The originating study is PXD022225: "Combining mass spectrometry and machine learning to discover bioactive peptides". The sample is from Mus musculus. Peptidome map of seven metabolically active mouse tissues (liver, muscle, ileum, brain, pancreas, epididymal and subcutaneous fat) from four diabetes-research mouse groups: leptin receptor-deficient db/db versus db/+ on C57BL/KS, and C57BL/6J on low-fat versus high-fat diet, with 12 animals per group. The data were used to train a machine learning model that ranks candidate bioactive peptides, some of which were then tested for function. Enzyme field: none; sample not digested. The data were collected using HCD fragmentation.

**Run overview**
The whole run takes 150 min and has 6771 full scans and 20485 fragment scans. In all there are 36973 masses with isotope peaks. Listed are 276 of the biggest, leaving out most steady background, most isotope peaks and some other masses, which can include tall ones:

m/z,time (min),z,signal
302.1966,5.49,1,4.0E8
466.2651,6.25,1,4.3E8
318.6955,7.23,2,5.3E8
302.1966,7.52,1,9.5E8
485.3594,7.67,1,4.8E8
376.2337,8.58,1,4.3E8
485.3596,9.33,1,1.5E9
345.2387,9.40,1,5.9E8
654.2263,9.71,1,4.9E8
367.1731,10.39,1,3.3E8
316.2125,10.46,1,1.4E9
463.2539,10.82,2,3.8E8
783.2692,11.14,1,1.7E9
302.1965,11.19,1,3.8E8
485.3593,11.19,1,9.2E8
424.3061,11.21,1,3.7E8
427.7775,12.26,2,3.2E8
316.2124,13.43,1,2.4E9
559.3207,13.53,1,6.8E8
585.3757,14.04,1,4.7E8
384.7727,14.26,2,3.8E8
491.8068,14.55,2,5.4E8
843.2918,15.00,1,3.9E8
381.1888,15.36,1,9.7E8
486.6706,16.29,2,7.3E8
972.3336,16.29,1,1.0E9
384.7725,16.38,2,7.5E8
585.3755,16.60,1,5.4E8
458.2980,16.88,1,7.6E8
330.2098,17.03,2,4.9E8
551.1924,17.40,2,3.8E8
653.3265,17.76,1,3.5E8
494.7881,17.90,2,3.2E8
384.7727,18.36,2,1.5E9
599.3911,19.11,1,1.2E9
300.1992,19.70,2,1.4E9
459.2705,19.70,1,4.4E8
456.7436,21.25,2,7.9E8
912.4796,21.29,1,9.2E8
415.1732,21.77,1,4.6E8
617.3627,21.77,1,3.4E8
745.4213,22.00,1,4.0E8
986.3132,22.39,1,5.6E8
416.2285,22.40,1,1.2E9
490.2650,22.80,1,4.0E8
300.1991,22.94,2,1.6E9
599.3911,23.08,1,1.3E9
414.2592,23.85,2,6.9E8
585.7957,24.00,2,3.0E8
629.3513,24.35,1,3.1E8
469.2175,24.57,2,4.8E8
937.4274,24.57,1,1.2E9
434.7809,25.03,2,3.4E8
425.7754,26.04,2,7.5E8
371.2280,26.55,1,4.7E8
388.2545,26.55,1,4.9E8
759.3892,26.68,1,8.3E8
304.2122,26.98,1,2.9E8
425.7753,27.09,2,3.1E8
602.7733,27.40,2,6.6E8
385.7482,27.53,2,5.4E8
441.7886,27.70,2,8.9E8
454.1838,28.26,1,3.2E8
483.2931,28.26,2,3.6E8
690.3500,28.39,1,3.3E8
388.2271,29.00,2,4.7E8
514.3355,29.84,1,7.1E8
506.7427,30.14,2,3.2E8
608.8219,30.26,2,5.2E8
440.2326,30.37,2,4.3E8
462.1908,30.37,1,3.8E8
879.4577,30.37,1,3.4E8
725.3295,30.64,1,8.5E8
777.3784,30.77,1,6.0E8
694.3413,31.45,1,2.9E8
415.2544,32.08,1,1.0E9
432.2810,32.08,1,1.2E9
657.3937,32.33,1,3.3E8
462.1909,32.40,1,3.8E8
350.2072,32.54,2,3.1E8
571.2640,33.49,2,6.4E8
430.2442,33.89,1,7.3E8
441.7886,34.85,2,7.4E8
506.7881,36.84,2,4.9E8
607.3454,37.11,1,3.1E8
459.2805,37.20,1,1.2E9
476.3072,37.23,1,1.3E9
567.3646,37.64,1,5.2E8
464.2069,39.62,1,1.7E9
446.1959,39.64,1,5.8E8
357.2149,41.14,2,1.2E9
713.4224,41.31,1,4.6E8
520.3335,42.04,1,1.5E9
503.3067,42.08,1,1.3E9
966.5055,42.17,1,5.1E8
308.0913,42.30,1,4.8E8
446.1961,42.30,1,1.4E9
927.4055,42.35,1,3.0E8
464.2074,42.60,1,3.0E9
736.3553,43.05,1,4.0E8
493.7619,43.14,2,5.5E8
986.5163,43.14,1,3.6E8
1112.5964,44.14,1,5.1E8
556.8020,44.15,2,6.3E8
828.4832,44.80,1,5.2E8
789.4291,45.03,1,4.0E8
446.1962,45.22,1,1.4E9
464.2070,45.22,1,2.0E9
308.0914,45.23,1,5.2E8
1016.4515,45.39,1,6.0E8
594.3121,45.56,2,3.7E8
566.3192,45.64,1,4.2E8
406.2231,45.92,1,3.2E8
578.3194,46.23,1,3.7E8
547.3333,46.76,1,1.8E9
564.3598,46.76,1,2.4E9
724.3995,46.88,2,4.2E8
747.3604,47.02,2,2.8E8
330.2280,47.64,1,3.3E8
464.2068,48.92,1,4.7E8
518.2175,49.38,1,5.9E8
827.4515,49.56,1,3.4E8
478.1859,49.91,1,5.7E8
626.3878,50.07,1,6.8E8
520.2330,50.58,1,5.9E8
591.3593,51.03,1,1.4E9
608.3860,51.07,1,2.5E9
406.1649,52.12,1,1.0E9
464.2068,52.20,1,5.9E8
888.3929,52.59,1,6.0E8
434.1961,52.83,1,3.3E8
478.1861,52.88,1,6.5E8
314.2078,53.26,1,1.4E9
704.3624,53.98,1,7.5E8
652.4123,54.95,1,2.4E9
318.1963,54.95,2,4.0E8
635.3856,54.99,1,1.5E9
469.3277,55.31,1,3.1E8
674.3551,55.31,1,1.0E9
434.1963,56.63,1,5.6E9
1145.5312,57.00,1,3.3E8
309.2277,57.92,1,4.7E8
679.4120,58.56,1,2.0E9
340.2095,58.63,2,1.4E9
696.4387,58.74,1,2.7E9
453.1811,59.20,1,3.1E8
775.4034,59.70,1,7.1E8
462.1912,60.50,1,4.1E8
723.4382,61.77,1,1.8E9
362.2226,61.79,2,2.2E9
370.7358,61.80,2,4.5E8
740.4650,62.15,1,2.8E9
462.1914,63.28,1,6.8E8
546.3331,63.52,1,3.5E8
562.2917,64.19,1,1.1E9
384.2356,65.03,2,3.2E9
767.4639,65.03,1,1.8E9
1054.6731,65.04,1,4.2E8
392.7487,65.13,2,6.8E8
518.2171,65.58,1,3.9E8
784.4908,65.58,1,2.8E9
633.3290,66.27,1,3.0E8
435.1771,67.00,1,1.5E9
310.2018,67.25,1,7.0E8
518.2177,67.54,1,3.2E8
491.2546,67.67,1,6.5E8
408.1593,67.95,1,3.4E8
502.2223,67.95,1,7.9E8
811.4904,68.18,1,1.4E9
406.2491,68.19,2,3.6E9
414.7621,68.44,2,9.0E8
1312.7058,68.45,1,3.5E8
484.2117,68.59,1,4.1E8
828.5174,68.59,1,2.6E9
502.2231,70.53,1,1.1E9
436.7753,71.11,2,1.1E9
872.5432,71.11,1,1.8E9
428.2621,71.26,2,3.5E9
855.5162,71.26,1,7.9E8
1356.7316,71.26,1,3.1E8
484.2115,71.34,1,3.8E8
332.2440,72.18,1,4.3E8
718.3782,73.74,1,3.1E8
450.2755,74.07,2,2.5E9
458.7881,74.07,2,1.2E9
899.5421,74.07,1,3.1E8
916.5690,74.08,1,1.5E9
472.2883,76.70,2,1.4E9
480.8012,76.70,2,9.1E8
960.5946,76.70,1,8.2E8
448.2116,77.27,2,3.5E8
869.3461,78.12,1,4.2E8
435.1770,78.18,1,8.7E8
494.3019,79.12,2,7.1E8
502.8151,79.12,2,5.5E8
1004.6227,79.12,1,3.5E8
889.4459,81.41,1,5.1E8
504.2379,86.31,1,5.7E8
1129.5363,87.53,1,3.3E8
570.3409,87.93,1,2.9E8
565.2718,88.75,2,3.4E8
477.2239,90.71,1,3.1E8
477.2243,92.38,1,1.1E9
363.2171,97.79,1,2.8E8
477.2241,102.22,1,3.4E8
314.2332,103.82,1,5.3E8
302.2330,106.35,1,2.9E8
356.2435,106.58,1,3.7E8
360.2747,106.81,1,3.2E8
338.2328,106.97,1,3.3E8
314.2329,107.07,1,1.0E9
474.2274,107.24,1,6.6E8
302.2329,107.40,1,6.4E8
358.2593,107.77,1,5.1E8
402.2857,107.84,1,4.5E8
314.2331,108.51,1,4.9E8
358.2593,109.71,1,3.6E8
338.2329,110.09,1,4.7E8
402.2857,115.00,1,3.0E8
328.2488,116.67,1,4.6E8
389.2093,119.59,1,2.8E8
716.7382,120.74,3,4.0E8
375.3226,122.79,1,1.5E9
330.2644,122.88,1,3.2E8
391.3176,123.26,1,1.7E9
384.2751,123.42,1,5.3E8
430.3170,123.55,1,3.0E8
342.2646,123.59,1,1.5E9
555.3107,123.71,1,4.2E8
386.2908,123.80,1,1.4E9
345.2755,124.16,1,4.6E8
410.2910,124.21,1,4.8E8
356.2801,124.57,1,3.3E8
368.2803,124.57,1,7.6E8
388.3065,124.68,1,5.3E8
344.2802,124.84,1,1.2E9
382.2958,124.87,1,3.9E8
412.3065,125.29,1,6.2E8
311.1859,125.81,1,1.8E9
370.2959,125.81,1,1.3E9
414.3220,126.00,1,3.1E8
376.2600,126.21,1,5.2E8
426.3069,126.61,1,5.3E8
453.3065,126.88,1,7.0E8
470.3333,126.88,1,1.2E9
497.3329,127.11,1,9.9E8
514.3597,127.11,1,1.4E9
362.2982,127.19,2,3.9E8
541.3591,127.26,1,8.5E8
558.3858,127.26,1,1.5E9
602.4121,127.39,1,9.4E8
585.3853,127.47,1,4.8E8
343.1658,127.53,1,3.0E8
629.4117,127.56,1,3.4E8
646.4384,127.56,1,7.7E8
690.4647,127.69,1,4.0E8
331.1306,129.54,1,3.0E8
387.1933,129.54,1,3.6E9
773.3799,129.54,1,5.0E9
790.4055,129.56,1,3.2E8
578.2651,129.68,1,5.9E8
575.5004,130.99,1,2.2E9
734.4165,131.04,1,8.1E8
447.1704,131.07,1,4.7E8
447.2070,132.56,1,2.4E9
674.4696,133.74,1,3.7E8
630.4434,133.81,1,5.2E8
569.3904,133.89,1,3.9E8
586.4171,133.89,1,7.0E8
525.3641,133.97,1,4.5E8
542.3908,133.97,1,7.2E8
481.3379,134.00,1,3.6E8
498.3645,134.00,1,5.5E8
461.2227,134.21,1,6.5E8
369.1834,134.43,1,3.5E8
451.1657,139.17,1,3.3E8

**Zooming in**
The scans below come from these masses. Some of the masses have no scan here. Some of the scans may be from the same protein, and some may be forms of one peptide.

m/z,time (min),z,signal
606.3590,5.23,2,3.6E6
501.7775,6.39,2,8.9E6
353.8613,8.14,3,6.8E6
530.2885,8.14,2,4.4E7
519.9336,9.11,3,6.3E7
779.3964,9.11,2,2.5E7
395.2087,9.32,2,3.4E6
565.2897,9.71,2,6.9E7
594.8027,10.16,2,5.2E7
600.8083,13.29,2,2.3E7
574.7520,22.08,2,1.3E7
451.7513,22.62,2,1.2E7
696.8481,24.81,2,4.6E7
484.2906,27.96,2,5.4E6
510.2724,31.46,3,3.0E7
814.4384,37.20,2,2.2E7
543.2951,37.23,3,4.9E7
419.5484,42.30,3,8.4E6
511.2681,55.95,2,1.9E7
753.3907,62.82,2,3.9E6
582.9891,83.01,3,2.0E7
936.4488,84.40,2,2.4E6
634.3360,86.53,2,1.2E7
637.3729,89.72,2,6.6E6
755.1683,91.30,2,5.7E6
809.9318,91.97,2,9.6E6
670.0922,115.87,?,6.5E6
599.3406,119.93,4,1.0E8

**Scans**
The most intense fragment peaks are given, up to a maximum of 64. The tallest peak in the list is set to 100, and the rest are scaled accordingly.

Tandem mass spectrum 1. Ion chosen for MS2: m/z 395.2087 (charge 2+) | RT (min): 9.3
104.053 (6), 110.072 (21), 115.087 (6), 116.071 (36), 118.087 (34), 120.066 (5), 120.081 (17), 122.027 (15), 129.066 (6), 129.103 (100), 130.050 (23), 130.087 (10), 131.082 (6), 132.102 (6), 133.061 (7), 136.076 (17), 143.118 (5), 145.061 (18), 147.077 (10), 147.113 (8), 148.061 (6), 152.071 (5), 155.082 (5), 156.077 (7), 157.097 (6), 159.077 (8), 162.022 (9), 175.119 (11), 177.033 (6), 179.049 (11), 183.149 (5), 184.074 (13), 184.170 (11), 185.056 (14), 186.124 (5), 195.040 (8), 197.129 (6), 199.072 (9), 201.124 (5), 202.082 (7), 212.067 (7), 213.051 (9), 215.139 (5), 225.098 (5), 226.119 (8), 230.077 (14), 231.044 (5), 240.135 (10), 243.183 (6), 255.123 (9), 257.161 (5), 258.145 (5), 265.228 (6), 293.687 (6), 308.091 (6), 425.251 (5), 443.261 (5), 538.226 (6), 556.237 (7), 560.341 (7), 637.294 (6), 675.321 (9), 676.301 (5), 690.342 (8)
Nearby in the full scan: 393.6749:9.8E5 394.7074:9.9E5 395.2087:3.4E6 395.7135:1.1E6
Interpreted peaks: none made
Best candidate: no reliable match

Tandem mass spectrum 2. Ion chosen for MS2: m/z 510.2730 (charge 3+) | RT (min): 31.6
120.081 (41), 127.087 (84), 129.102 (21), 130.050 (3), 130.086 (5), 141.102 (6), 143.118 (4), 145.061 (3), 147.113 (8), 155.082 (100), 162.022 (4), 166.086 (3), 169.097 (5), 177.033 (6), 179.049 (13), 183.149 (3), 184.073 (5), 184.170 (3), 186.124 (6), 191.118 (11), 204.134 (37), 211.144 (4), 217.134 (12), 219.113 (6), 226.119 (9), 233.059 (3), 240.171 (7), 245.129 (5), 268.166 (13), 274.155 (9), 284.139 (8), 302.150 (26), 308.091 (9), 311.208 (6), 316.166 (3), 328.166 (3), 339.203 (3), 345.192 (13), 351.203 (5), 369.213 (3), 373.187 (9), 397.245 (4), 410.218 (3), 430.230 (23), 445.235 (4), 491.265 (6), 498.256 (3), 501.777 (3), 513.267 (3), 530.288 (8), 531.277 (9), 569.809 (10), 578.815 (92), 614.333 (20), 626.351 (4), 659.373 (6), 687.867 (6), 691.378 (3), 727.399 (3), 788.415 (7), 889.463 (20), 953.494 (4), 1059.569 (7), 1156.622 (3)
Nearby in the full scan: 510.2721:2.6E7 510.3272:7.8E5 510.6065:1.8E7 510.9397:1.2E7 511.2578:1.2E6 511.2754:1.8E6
Interpreted peaks:
120.081: immonium F
127.087: a2
129.102: y1-18
130.086: y1-17
141.102: internal-AP-28
147.113: y1
155.082: b2
169.097: internal-AP
186.124: y2-18
191.118: internal-FA-28
204.134: y2
217.134: internal-PF-28
219.113: internal-FA
226.119: internal-APG
245.129: internal-PF
268.166: internal-PGI
274.155: a3
284.139: b3-18
302.150: b3
316.166: internal-PFA
339.203: internal-APGI
345.192: a4
369.213: internal-PGIT
373.187: b4
430.230: y4
445.235: y8^2+
491.265: y14^3+
498.256: internal-PGITE
501.777: y9^2+
513.267: y5-18
530.288: y10^2+
531.277: y5
569.809: y11-18^2+
578.815: y11^2+
614.333: y12^2+
626.351: internal-PGITEK
659.373: y6
687.867: y13^2+
788.415: y7
889.463: y8
1059.569: y10
1156.622: y11
Best candidate: GPFAPGITEKTPEGK
ID confidence: firm
Could also be: none found
Protein: Perilipin-3 (Plin3, Q9DBG5)

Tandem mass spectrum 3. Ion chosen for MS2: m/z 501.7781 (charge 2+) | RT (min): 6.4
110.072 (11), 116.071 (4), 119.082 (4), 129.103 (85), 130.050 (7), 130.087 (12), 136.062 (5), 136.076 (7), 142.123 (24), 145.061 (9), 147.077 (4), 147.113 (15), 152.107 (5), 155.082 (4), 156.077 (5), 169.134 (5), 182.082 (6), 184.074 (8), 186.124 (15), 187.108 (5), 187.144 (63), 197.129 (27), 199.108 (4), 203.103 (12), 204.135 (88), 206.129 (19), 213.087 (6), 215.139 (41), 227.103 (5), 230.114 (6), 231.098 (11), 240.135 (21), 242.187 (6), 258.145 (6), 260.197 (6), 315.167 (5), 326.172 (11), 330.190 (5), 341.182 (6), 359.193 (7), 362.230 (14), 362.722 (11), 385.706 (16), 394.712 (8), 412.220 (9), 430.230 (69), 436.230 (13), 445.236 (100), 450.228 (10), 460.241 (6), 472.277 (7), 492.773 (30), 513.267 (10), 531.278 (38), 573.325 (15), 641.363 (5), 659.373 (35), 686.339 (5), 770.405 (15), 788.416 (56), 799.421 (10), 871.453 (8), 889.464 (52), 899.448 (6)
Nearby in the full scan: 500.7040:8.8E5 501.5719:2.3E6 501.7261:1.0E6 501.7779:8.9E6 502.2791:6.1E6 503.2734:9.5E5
Compared with scan 2, this peptide measures about 526.26 Da lighter. Recurring here: scan 2's y1, y2, y4, y5, y6, y7, y8 and y8^2+.
Interpreted peaks:
129.103: y1-18
130.087: y1-17
147.113: y1
186.124: y2-18
187.108: y2-17
187.144: a2
197.129: b2-18
199.108: internal-TP
203.103: internal-TE-28
204.135: y2
213.087: internal-TE-18
215.139: b2
227.103: internal-PE
231.098: internal-TE
240.135: internal-EK-18
258.145: internal-EK
315.167: y3-18
326.172: b3-18
330.190: y6^2+
341.182: internal-TEK-18
359.193: internal-TEK
385.706: y7-18^2+
394.712: y7^2+
412.220: y4-18
430.230: y4
436.230: y8-18^2+
445.236: y8^2+
460.241: internal-TEKT
472.277: b4
492.773: parent-18^2+
513.267: y5-18
531.278: y5
573.325: b5
641.363: y6-18
659.373: y6
770.405: y7-18
788.416: y7
799.421: b7
871.453: y8-18
889.464: y8
Best candidate: ITEKTPEGK
ID confidence: firm
Could also be: none found
Protein: Perilipin-3 (Plin3, Q9DBG5)

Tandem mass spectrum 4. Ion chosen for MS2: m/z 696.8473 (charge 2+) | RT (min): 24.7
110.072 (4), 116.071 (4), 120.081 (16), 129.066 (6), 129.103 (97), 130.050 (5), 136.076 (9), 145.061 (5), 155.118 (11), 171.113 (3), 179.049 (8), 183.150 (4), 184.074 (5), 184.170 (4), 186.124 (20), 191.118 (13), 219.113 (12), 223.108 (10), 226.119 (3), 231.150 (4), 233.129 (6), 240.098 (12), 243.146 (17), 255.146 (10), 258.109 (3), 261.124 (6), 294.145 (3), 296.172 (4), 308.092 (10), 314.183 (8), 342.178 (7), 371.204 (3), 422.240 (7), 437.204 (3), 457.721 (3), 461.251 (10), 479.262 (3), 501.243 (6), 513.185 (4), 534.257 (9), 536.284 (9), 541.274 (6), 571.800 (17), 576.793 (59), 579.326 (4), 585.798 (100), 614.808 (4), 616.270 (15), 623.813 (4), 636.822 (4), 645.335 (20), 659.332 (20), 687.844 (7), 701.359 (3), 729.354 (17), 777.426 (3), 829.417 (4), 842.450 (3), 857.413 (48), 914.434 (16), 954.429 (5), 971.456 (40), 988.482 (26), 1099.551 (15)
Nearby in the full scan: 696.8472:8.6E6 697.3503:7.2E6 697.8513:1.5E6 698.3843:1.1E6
Interpreted peaks:
120.081: immonium F
130.050: b1
186.124: internal-GK
191.118: internal-AF-28
219.113: internal-AF
223.108: y2
240.098: b2-18
243.146: internal-GGK
258.109: b2
294.145: y3
314.183: internal-GGKA
371.204: internal-QGGK
422.240: y4
457.721: b8^2+
479.262: y5
501.243: b4
536.284: y6
541.274: b10-18^2+
576.793: b11-18^2+
585.798: b11^2+
616.270: b5
623.813: y12-17^2+
659.332: b12^2+
687.844: parent-18^2+
701.359: a6
729.354: b6
777.426: y8
829.417: a7
857.413: b7
914.434: b8
954.429: b9-17
971.456: b9
1099.551: b10
Best candidate: [Acetyl]-SQSRDLQGGKAFG
ID confidence: firm
Could also be: none found
Protein: Allograft inflammatory factor 1 (Aif1, O70200)

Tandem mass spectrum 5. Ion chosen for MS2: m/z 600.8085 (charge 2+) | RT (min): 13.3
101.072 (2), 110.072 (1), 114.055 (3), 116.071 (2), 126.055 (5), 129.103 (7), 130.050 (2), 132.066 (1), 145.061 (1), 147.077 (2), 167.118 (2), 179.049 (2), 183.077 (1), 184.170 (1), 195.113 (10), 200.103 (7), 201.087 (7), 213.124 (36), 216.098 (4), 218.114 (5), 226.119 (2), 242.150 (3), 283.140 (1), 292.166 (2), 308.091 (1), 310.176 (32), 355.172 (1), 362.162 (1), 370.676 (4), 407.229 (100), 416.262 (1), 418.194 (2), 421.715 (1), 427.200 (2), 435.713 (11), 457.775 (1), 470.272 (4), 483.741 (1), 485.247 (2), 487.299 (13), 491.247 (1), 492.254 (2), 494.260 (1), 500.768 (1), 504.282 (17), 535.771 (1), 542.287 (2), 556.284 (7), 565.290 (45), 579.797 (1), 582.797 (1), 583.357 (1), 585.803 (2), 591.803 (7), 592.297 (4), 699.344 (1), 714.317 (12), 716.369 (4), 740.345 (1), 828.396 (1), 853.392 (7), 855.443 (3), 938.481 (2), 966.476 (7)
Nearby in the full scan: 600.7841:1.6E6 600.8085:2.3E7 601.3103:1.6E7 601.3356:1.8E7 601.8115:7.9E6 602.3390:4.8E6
Interpreted peaks:
101.072: immonium Q
114.055: b1
183.077: b2-18
200.103: y2-18
201.087: b2
218.114: y2
427.200: b7-17^2+
435.713: b7^2+
470.272: y4-17
483.741: b8-17^2+
485.247: b4
487.299: y4
492.254: b8^2+
500.768: y8^2+
535.771: y9-17^2+
556.284: b9^2+
591.803: parent-18^2+
592.297: parent-17^2+
699.344: y6-17
714.317: b6
716.369: y6
853.392: b7-17
855.443: y7-17
966.476: b8-17
Best candidate: [Acetyl]-ASQRNDRIQA
ID confidence: firm
Could also be: none found
Protein: Alanine aminotransferase 1 (Gpt, Q8QZR5)

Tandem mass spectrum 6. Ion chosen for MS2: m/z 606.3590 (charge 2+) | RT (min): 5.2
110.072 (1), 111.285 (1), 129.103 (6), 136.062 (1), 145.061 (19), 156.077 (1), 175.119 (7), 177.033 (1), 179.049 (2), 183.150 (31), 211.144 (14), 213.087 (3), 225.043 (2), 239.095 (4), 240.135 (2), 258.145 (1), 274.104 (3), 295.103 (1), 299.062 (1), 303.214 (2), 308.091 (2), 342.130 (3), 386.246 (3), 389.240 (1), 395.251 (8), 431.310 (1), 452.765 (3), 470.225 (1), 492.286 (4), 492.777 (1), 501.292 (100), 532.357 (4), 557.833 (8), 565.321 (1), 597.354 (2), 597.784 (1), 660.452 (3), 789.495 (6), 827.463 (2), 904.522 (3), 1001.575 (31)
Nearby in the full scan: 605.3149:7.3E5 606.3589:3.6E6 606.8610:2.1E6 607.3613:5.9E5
Interpreted peaks:
175.119: y1
183.150: a2
211.144: b2
213.087: internal-PD
240.135: internal-EK-18
258.145: internal-EK
303.214: y2
342.130: internal-PDE
386.246: y6-18^2+
395.251: y6^2+
431.310: y3
452.765: y7^2+
470.225: internal-PDEK
492.286: y8-18^2+
492.777: y8-17^2+
501.292: y8^2+
532.357: y4
557.833: y9^2+
597.354: parent-18^2+
660.452: y5
789.495: y6
904.522: y7
1001.575: y8
Best candidate: PLPDEKTKKR
ID confidence: firm
Could also be: none found
Protein: 26S proteasome regulatory subunit 4 (Psmc1, P62192)

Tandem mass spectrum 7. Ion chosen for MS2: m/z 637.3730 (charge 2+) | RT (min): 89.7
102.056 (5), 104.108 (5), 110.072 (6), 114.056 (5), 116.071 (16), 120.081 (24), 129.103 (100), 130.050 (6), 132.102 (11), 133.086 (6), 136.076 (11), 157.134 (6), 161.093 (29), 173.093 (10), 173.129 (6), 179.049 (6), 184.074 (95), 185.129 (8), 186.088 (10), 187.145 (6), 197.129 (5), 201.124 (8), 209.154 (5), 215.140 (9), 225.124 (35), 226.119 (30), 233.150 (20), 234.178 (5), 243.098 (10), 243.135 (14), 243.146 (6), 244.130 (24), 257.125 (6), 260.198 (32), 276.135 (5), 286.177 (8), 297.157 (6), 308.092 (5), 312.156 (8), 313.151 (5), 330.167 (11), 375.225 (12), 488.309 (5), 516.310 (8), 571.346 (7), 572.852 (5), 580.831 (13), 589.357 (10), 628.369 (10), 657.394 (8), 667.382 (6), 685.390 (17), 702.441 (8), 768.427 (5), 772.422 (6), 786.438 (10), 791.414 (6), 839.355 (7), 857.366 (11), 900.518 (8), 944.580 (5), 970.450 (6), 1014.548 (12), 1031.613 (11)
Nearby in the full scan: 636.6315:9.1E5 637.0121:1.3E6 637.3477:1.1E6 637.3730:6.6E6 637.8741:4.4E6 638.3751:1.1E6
Interpreted peaks:
102.056: a1
130.050: b1
132.102: y1
215.140: a2
225.124: b2-18
243.135: b2
260.198: y2
286.177: y5-18^2+
312.156: b3-18
330.167: b3
375.225: y3
488.309: y4
516.310: y9^2+
571.346: y5-18
572.852: y10^2+
589.357: y5
628.369: parent-18^2+
657.394: a6
667.382: b6-18
685.390: b6
702.441: y6
768.427: b7-18
786.438: b7
944.580: y8
1014.548: b9
1031.613: y9
Best candidate: [Acetyl]-SLSNKLTLDKL
ID confidence: firm
Could also be: none found
Protein: Phosphoglycerate kinase 1 (Pgk1, P09411)

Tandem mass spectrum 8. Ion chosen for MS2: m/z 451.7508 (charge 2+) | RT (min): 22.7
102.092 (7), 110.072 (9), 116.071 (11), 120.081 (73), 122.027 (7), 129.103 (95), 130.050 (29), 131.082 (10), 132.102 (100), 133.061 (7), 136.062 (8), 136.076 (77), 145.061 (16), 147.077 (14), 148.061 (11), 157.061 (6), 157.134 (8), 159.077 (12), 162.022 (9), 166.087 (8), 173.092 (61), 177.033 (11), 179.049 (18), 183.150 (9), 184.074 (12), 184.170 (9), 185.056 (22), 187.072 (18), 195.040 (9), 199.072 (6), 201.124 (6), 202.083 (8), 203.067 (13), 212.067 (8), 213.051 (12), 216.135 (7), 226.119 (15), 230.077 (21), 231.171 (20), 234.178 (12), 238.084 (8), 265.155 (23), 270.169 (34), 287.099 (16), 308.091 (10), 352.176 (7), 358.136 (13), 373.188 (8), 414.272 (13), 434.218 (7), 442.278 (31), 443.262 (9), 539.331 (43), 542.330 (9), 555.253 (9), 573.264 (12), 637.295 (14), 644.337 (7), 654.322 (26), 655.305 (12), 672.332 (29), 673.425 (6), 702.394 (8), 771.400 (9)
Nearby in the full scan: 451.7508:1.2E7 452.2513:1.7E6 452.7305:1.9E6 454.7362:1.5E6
Interpreted peaks:
132.102: y1
202.083: a2
212.067: b2-18
213.051: b2-17
230.077: b2
231.171: y2
287.099: b3
358.136: b4
414.272: internal-KSVV
555.253: b6-18
573.264: b6
644.337: a7
654.322: b7-18
655.305: b7-17
672.332: b7
673.425: y7
771.400: b8
Best candidate: DNGAKSVVL
ID confidence: firm
Could also be: none found
Protein: Phosphoglycerate kinase 1 (Pgk1, P09411) (or a close relative)

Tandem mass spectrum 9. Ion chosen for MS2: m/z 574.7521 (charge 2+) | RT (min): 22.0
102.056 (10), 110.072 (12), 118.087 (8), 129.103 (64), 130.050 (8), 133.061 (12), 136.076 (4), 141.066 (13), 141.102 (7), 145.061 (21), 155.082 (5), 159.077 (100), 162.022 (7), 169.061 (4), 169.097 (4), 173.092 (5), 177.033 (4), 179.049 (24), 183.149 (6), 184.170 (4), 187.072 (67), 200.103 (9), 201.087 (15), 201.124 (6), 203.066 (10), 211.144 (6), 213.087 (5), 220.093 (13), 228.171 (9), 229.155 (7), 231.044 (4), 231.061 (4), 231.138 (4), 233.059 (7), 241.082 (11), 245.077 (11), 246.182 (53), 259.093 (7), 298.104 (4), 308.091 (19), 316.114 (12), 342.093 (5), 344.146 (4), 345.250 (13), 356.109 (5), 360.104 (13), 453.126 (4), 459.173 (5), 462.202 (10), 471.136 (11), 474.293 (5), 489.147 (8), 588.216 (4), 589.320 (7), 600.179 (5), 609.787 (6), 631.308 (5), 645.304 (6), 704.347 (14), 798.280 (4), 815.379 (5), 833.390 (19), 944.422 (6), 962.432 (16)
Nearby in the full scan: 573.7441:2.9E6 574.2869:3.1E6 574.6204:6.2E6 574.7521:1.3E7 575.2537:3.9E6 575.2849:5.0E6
Interpreted peaks:
102.056: immonium E
118.087: y1
159.077: a2
169.061: b2-18
173.092: internal-AE-28
187.072: b2
201.087: internal-AE
203.066: internal-DD-28
228.171: y2-18
229.155: y2-17
231.061: internal-DD
241.082: internal-EE-18
245.077: internal-ED
246.182: y2
259.093: internal-EE
298.104: b3-18
316.114: b3
342.093: internal-EDD-18
344.146: internal-DEV
345.250: y3
360.104: internal-EDD
459.173: internal-DDEV
474.293: y4
489.147: internal-EEDD
589.320: y5
704.347: y6
815.379: y7-18
833.390: y7
944.422: y8-18
962.432: y8
Best candidate: DAEEDDEVKV
ID confidence: firm
Could also be: none found
Protein: Cdc42 effector protein 1 (Cdc42ep1, Q91W92)

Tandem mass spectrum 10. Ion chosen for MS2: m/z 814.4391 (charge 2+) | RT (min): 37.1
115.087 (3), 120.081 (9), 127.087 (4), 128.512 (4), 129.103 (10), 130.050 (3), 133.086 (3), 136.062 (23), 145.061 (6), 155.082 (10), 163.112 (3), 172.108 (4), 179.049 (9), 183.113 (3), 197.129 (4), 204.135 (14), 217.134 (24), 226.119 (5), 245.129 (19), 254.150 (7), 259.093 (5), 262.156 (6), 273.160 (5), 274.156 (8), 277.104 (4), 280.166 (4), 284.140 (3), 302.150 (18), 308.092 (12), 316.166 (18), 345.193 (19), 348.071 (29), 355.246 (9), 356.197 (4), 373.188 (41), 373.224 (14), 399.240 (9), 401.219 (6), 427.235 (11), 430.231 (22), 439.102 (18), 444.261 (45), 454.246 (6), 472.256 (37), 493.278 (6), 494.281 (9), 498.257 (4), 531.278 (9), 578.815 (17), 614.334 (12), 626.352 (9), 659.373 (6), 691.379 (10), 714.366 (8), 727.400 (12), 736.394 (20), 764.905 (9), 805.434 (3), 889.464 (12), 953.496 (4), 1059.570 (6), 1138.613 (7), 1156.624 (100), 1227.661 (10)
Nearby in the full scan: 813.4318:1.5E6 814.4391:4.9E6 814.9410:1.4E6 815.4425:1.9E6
Against scan 2, this peptide measures about 99.07 Da heavier. Recurring here: scan 2's y4, y5, y6, y8, y10, y11, y11^2+ and y12^2+. Shifted by that mass: scan 2's b2 to 254.150 (b3 here), b3 to 401.219 (b4 here), b4 to 472.256 (b5 here).
Interpreted peaks:
120.081: immonium F
127.087: internal-GP-28
129.103: a2
155.082: internal-GP
204.135: y2
217.134: internal-PF-28
226.119: internal-APG
245.129: internal-PF
254.150: b3
302.150: internal-GPF
316.166: internal-PFA
373.188: internal-GPFA
373.224: a4
401.219: b4
430.231: y4
444.261: a5
454.246: b5-18
472.256: b5
498.257: internal-PGITE
531.278: y5
578.815: y11^2+
614.334: y12^2+
626.352: internal-PGITEK
659.373: y6
736.394: y14^2+
764.905: y15^2+
805.434: parent-18^2+
889.464: y8
1059.570: y10
1138.613: y11-18
1156.624: y11
1227.661: y12
Best candidate: VGPFAPGITEKTPEGK
ID confidence: firm
Could also be: none found
Protein: Perilipin-3 (Plin3, Q9DBG5)

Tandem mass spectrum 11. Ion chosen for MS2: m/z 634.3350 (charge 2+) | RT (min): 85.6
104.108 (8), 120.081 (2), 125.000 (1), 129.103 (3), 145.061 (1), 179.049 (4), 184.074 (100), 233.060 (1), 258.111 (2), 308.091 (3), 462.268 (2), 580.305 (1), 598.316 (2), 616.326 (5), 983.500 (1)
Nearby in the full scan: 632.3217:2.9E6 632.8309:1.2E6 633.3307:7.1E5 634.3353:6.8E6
Interpreted peaks: none made
Best candidate: no confident match

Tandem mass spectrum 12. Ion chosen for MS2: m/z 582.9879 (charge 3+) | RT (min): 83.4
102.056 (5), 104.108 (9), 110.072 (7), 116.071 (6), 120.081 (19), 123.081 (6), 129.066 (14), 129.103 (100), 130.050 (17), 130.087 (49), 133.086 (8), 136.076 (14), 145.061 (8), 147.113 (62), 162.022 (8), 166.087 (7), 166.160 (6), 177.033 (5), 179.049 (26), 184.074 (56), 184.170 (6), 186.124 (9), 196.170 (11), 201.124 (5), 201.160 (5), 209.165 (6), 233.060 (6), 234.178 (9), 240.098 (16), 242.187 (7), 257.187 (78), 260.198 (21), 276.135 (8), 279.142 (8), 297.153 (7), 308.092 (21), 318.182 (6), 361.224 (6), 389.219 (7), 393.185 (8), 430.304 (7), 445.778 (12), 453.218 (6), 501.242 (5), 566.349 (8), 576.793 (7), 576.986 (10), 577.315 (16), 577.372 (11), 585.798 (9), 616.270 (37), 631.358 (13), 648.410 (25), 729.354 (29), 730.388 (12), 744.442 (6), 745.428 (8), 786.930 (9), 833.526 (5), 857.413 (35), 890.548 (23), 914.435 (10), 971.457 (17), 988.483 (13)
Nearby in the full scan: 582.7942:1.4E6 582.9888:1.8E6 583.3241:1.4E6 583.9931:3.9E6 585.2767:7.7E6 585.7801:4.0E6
Relative to scan 4, the neutral mass is about 354.26 Da heavier. The peaks in common include scan 4's b1, b4, b5, b6, b7, b8, b9 and b11^2+. Moved by the same mass: scan 4's y2 to 577.372 (y5 here), y3 to 648.410 (y6 here), y5 to 833.526 (y8 here), y6 to 890.548 (y9 here).
Interpreted peaks:
102.056: a1
120.081: immonium F
129.103: y1-18
130.050: b1
130.087: y1-17
147.113: y1
186.124: internal-GK
240.098: b2-18
242.187: y2-18
260.198: y2
276.135: internal-AFG
318.182: internal-FGL
389.219: internal-AFGL
430.304: y4
445.778: y9^2+
501.242: b4
566.349: y11^2+
576.793: b11-18^2+
576.986: parent-18^3+
577.315: parent-17^3+
577.372: y5
585.798: b11^2+
616.270: b5
648.410: y6
729.354: b6
745.428: y14^2+
833.526: y8
857.413: b7
890.548: y9
914.435: b8
971.457: b9
Best candidate: [Acetyl]-SQSRDLQGGKAFGLLK
ID confidence: firm
Could also be: none found
Protein: Allograft inflammatory factor 1 (Aif1, O70200)

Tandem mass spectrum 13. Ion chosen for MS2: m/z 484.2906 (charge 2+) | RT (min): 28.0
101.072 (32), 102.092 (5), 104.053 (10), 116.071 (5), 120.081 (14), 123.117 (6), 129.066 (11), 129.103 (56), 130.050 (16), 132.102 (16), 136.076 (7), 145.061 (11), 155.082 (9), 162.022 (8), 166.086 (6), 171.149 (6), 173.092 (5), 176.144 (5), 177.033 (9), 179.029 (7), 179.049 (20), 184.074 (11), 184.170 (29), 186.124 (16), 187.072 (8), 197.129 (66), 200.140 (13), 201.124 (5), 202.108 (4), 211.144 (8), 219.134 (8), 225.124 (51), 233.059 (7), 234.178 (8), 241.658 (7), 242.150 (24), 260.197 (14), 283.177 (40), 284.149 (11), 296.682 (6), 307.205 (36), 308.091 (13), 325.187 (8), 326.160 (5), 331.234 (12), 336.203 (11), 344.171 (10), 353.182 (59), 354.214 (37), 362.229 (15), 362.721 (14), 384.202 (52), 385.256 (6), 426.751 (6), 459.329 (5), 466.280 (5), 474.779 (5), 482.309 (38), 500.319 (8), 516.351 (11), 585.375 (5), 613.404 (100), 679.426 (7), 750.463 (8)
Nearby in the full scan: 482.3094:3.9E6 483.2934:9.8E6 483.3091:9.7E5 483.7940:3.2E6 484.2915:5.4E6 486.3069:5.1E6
Interpreted peaks: none made
Best candidate: unknown

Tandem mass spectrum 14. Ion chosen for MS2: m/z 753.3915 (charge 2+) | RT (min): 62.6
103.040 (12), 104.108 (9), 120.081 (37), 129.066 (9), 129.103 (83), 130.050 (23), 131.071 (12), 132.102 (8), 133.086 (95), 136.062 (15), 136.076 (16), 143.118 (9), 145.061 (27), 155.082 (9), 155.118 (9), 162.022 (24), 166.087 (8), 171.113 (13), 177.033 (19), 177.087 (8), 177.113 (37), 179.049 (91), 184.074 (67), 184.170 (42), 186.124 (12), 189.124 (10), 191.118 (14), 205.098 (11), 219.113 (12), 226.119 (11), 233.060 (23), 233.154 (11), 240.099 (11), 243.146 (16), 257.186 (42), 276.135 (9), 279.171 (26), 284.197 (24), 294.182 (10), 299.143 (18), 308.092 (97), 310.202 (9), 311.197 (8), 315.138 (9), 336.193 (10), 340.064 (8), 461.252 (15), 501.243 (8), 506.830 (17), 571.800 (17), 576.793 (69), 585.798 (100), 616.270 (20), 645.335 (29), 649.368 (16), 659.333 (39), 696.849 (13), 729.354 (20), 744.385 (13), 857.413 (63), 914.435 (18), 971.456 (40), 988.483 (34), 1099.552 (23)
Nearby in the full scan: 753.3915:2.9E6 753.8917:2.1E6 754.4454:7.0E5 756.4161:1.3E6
Against scan 4, the neutral mass is about 113.09 Da heavier. Recurring here: scan 4's b5, b6, b7, b8, b9, b10, b11^2+ and b12^2+. Shifted by that mass: scan 4's y2 to 336.193 (y3 here), y6 to 649.368 (y7 here).
Interpreted peaks:
120.081: immonium F
130.050: b1
132.102: y1
171.113: y2-18
189.124: y2
240.099: b2-18
243.146: internal-GGK
276.135: internal-AFG
336.193: y3
501.243: b4
576.793: b11-18^2+
585.798: b11^2+
616.270: b5
649.368: y7
659.333: b12^2+
729.354: b6
744.385: parent-18^2+
857.413: b7
914.435: b8
971.456: b9
1099.552: b10
Best candidate: [Acetyl]-SQSRDLQGGKAFGL
ID confidence: firm
Could also be: none found
Protein: Allograft inflammatory factor 1 (Aif1, O70200)

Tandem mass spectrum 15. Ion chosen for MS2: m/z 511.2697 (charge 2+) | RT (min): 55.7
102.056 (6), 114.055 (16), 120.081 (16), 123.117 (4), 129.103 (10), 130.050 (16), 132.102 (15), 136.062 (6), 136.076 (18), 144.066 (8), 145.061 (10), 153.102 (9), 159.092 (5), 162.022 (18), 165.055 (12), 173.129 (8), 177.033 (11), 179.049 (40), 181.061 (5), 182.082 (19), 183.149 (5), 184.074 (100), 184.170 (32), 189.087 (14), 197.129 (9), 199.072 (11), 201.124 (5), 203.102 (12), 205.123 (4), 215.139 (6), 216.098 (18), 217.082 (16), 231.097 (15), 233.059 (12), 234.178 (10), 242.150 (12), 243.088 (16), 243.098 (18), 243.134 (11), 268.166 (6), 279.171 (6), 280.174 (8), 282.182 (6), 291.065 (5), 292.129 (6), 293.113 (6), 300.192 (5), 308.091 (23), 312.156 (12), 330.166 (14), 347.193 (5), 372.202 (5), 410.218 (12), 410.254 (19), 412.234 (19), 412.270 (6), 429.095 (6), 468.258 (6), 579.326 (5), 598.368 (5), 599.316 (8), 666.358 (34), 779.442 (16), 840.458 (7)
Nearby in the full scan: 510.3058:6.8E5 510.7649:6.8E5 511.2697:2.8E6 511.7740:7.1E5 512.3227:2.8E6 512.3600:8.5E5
Interpreted peaks:
102.056: immonium E
114.055: b1
136.076: immonium Y
182.082: y1
243.098: b2
292.129: y2-18
293.113: y2-17
579.326: y4
599.316: b5
666.358: y5
779.442: y6
840.458: b7
Best candidate: [Acetyl]-AEISRIQY
ID confidence: firm
Could also be: none found
Protein: Mitochondrial fission factor (Mff, Q6PCP5)

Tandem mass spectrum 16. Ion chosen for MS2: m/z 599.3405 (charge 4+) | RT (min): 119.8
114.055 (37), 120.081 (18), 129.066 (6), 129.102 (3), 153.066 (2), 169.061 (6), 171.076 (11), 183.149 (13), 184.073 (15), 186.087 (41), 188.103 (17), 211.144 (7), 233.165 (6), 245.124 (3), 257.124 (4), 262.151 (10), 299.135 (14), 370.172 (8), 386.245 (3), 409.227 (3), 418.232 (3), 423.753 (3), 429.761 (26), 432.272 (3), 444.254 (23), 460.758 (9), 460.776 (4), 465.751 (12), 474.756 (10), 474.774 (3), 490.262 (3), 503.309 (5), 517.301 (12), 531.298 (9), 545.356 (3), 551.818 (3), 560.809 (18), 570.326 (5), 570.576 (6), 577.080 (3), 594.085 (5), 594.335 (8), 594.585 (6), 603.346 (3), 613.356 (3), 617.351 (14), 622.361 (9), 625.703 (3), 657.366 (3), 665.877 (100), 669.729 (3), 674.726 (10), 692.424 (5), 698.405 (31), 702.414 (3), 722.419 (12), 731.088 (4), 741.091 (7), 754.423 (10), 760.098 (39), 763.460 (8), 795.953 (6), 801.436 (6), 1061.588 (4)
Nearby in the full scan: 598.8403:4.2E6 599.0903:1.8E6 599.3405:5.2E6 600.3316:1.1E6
Interpreted peaks: none made
Best candidate: unidentified

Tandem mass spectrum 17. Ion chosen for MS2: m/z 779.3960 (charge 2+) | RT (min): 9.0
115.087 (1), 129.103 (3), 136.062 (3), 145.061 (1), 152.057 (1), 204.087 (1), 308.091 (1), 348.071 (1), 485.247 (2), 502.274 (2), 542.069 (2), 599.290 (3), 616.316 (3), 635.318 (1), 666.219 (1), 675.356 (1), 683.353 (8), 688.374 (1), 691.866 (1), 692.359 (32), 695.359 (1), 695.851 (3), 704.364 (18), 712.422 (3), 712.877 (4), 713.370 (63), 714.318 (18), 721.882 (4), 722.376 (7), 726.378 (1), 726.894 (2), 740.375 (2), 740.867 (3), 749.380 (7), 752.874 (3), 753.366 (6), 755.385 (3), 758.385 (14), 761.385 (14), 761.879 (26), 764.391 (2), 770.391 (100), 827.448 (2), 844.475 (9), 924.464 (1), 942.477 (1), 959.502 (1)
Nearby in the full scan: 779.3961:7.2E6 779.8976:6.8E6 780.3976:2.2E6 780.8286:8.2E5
Relative to scan 5, this peptide measures about 357.17 Da heavier. Shared peaks include scan 5's b4 and b6. Moved by the same mass: scan 5's y4 to 844.475 (y7 here).
Interpreted peaks:
485.247: b4
599.290: b5
635.318: b11^2+
688.374: y6
704.364: b12-18^2+
713.370: b12^2+
714.318: b6
770.391: parent-18^2+
827.448: y7-17
844.475: y7
942.477: y8-17
959.502: y8
Best candidate: [Acetyl]-ASQRNDRIQASRN
ID confidence: firm
Could also be: none found
Protein: Alanine aminotransferase 1 (Gpt, Q8QZR5)

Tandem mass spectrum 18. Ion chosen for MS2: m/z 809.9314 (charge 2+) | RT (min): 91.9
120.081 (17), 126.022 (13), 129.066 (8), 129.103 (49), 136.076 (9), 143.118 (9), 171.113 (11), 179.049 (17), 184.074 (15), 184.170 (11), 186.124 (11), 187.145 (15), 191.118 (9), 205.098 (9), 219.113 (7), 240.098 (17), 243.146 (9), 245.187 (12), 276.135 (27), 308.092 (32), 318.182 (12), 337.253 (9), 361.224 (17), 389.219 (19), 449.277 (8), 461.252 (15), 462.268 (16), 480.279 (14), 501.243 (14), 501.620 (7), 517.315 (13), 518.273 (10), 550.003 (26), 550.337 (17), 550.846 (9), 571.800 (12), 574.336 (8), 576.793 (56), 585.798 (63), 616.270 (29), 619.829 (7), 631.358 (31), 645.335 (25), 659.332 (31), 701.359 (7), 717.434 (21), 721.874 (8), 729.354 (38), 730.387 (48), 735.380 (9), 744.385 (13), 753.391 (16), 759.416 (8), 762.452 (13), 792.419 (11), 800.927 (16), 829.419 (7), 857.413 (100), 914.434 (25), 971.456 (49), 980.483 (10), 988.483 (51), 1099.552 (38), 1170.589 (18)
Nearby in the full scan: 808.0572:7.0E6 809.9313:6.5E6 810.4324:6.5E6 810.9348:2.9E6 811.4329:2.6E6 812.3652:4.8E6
Against scan 14, this peptide measures about 113.08 Da heavier. Shared peaks include that scan's b5, b6, b7, b8, b9, b10, b11^2+ and b12^2+. Shifted by that mass: that scan's y1 to 245.187 (y2 here), y3 to 449.277 (y4 here), y7 to 762.452 (y8 here).
Interpreted peaks:
120.081: immonium F
143.118: internal-GL-28
171.113: internal-GL
186.124: internal-GK
191.118: internal-AF-28
205.098: internal-FG
219.113: internal-AF
240.098: b2-18
243.146: internal-GGK
245.187: y2
276.135: internal-AFG
318.182: internal-FGL
389.219: internal-AFGL
449.277: y4
501.243: b4
576.793: b11-18^2+
585.798: b11^2+
616.270: b5
659.332: b12^2+
701.359: a6
729.354: b6
735.380: b14-18^2+
744.385: b14^2+
762.452: y8
800.927: parent-18^2+
829.419: a7
857.413: b7
914.434: b8
971.456: b9
1099.552: b10
1170.589: b11
Best candidate: [Acetyl]-SQSRDLQGGKAFGLL
ID confidence: firm
Could also be: none found
Protein: Allograft inflammatory factor 1 (Aif1, O70200)

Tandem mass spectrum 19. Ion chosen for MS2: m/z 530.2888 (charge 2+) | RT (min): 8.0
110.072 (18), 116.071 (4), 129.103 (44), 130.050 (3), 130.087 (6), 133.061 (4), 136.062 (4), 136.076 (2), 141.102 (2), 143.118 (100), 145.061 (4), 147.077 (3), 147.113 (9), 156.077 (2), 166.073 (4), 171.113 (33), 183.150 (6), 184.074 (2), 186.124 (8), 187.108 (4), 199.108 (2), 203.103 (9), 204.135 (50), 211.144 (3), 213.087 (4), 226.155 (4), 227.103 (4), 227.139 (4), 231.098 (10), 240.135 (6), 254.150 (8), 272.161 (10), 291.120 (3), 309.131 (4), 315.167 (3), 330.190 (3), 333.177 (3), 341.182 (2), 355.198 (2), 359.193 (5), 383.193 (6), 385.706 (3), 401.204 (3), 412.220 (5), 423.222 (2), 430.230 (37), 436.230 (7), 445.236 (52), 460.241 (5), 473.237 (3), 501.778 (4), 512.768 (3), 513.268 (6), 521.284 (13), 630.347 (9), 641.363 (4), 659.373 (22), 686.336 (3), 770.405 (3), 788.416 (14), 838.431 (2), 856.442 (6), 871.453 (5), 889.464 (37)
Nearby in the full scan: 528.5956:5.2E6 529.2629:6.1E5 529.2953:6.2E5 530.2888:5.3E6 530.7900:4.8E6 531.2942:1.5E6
Relative to scan 3, this peptide measures about 57.02 Da heavier. Recurring here: that scan's y1, y2, y4, y6, y6^2+, y7, y8 and y8^2+. Moved by the same mass: scan 3's b2 to 272.161 (b3 here), b5 to 630.347 (b6 here), b7 to 856.442 (b8 here).
Interpreted peaks:
129.103: y1-18
130.087: y1-17
143.118: a2
147.113: y1
171.113: b2
186.124: y2-18
187.108: y2-17
199.108: internal-TP
203.103: internal-TE-28
204.135: y2
213.087: internal-TE-18
227.103: internal-PE
231.098: internal-TE
254.150: b3-18
272.161: b3
315.167: y3-18
330.190: y6^2+
333.177: y3
341.182: internal-TEK-18
355.198: b7-18^2+
359.193: internal-TEK
383.193: b4-18
385.706: y7-18^2+
401.204: b4
412.220: y4-18
430.230: y4
436.230: y8-18^2+
445.236: y8^2+
460.241: internal-TEKT
501.778: y9^2+
513.268: y5-18
521.284: parent-18^2+
630.347: b6
641.363: y6-18
659.373: y6
770.405: y7-18
788.416: y7
838.431: b8-18
856.442: b8
871.453: y8-18
889.464: y8
Best candidate: GITEKTPEGK
ID confidence: firm
Could also be: none found
Protein: Perilipin-3 (Plin3, Q9DBG5)

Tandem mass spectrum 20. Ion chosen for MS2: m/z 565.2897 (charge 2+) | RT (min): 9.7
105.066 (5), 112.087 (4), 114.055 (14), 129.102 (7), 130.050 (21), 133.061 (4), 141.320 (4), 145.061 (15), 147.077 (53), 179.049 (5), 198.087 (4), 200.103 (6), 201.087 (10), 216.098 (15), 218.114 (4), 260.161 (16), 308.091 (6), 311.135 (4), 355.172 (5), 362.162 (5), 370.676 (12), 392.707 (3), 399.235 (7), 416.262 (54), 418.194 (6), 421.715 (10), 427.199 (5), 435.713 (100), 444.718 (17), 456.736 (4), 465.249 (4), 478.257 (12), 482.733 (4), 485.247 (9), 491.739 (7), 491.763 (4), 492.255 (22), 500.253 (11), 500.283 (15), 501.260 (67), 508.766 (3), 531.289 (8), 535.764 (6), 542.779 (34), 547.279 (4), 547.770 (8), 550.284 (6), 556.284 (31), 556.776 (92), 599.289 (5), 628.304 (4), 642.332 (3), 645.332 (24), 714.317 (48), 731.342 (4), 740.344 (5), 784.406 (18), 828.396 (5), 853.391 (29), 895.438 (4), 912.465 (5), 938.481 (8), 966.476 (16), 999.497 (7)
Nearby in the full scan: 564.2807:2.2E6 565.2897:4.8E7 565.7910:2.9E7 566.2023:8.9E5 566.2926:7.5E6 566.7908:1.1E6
Against scan 5, this peptide measures about 71.04 Da lighter. The peaks in common include scan 5's b1, b2, b4, b6, b7^2+ and b8^2+. Moved by the same mass, divided by the ion's charge: scan 5's y2 to 147.077 (y1 here), y4 to 416.262 (y3 here), y6 to 645.332 (y5 here), y8^2+ to 465.249 (y7^2+ here).
Interpreted peaks:
112.087: immonium R-17
114.055: b1
130.050: y1-17
147.077: y1
198.087: internal-SQ-18
201.087: b2
216.098: internal-SQ
260.161: y2
311.135: b3-18
392.707: y6-17^2+
399.235: y3-17
416.262: y3
427.199: b7-17^2+
435.713: b7^2+
456.736: y7-17^2+
465.249: y7^2+
485.247: b4
492.255: b8^2+
500.253: y8-17^2+
508.766: y8^2+
531.289: y4
556.284: parent-18^2+
556.776: parent-17^2+
599.289: b5
628.304: y5-17
645.332: y5
714.317: b6
784.406: y6-17
853.391: b7-17
912.465: y7-17
966.476: b8-17
999.497: y8-17
Best candidate: [Acetyl]-ASQRNDRIQ
ID confidence: firm
Could also be: none found
Protein: Alanine aminotransferase 1 (Gpt, Q8QZR5)

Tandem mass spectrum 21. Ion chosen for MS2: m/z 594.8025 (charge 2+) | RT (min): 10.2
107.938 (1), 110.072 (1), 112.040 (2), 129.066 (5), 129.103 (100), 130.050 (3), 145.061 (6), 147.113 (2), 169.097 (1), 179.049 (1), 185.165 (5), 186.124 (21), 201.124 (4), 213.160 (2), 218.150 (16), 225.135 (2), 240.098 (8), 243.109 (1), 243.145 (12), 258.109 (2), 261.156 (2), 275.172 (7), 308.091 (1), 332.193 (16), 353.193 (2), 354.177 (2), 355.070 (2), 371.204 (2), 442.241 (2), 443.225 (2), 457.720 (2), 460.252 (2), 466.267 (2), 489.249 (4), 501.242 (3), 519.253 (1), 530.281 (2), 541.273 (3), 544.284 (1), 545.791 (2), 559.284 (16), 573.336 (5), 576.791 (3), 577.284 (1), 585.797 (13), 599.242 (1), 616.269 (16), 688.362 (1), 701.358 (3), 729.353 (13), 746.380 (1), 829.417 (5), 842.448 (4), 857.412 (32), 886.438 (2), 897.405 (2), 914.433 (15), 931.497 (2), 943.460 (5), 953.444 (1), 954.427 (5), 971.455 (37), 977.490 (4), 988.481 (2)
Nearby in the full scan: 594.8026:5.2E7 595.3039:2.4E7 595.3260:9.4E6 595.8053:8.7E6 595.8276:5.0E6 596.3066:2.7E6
Against scan 4, this peptide measures about 204.09 Da lighter. Shared peaks include that scan's b2, b4, b5, b6, b7, b8, b8^2+ and b9. Shifted by that mass: that scan's y4 to 218.150 (y2 here), y5 to 275.172 (y3 here), y6 to 332.193 (y4 here), y8 to 573.336 (y6 here).
Interpreted peaks:
130.050: b1
186.124: internal-GK
201.124: y2-17
218.150: y2
240.098: b2-18
243.109: internal-QGG
243.145: internal-GGK
258.109: b2
275.172: y3
332.193: y4
371.204: internal-QGGK
443.225: y5-17
457.720: b8^2+
460.252: y5
501.242: b4
530.281: y10^2+
541.273: b10-18^2+
573.336: y6
585.797: parent-18^2+
599.242: b5-17
616.269: b5
688.362: y7
701.358: a6
729.353: b6
829.417: a7
857.412: b7
886.438: a8
897.405: b8-17
914.433: b8
931.497: y9
943.460: a9
953.444: b9-18
954.427: b9-17
971.455: b9
Best candidate: [Acetyl]-SQSRDLQGGKA
ID confidence: firm
Could also be: none found
Protein: Allograft inflammatory factor 1 (Aif1, O70200)

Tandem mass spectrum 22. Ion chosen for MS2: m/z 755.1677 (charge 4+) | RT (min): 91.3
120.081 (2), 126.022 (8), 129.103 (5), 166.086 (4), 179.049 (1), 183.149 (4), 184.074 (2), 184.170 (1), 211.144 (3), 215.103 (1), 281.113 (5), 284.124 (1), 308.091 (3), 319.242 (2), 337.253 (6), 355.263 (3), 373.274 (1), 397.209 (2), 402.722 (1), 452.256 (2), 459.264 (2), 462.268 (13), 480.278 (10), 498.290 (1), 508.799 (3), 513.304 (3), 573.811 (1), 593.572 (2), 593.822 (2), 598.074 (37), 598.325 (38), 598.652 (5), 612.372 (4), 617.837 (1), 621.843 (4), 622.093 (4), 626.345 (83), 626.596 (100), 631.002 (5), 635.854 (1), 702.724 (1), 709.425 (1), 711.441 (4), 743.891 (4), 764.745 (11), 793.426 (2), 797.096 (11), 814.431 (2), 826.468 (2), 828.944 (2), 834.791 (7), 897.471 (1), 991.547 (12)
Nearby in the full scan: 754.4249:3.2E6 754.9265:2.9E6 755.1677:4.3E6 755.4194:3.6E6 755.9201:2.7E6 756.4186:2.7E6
Interpreted peaks: none made
Best candidate: unknown

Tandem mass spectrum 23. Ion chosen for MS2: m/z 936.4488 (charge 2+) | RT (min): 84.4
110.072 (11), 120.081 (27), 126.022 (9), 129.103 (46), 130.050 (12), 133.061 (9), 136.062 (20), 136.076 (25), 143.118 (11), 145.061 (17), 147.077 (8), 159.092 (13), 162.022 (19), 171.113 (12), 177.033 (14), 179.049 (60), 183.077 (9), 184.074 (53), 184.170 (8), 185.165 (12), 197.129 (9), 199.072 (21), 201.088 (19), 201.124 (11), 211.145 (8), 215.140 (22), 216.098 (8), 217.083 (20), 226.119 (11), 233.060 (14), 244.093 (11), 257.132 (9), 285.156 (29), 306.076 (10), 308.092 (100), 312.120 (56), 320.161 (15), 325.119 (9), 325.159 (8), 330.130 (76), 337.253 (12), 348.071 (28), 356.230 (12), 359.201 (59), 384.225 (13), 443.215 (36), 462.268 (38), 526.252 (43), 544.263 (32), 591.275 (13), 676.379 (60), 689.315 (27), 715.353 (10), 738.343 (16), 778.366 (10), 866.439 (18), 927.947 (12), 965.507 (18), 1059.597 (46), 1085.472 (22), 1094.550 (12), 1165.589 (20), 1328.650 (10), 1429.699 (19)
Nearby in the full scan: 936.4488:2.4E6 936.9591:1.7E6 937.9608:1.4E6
Interpreted peaks:
120.081: immonium F
133.061: y1
136.076: immonium Y
183.077: b2-18
201.088: b2
312.120: b3-18
330.130: b3
443.215: b4
526.252: b5-18
544.263: b5
591.275: y5
689.315: b6-18
715.353: y12^2+
738.343: y6
778.366: b7
866.439: y7
927.947: parent-17^2+
965.507: y8
1094.550: y9
1165.589: y10
1328.650: y11
1429.699: y12
Best candidate: [Acetyl]-ASEITYAEVKFKNESN
ID confidence: good
Could also be: none found
Protein: C-type lectin domain family 4 member A (Clec4a, Q9QZ15)

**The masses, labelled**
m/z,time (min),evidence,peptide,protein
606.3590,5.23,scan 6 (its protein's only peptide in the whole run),PLPDEKTKKR,Psmc1 (rests on one peptide)
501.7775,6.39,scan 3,ITEKTPEGK,Plin3
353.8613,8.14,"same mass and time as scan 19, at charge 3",GITEKTPEGK,Plin3
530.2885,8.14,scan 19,GITEKTPEGK,Plin3
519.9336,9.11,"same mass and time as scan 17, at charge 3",[Acetyl]-ASQRNDRIQASRN,Gpt
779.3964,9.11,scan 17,[Acetyl]-ASQRNDRIQASRN,Gpt
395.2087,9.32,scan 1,not assigned,-
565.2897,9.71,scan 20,[Acetyl]-ASQRNDRIQ,Gpt
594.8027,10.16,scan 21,[Acetyl]-SQSRDLQGGKA,Aif1
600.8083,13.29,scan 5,[Acetyl]-ASQRNDRIQA,Gpt
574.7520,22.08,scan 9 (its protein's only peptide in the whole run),DAEEDDEVKV,Cdc42ep1 (rests on one peptide)
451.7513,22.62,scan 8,DNGAKSVVL,Pgk1 (or a close relative)
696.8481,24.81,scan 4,[Acetyl]-SQSRDLQGGKAFG,Aif1
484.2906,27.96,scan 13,not assigned,-
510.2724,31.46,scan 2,GPFAPGITEKTPEGK,Plin3
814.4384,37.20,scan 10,VGPFAPGITEKTPEGK,Plin3
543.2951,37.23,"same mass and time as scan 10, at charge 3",VGPFAPGITEKTPEGK,Plin3
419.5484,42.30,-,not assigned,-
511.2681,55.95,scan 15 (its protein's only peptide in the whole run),[Acetyl]-AEISRIQY,Mff (rests on one peptide)
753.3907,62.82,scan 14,[Acetyl]-SQSRDLQGGKAFGL,Aif1
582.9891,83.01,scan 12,[Acetyl]-SQSRDLQGGKAFGLLK,Aif1
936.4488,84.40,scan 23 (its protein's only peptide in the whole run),[Acetyl]-ASEITYAEVKFKNESN,Clec4a (rests on one peptide)
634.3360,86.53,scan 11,not assigned,-
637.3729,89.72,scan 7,[Acetyl]-SLSNKLTLDKL,Pgk1
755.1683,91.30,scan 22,not assigned,-
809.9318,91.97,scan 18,[Acetyl]-SQSRDLQGGKAFGLL,Aif1
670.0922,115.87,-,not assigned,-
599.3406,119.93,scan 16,not assigned,-

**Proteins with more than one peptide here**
- Scans 2, 3, 10 and 19: 4 peptides of Perilipin-3 (Plin3, Q9DBG5). These scans cover residues 422-437 of its 437 residues.
- Scans 4, 12, 14, 18 and 21: 5 peptides of Allograft inflammatory factor 1 (Aif1, O70200). These scans cover residues 2-17 of its 147 residues.
- Scans 5, 17 and 20: 3 peptides of Alanine aminotransferase 1 (Gpt, Q8QZR5). These scans cover residues 2-14 of its 496 residues.
- Scans 7 and 8: 2 peptides of Phosphoglycerate kinase 1 (Pgk1, P09411). These scans cover residues 2-12 and 52-60 of its 417 residues. 1 of the peptides could also come from a close relative.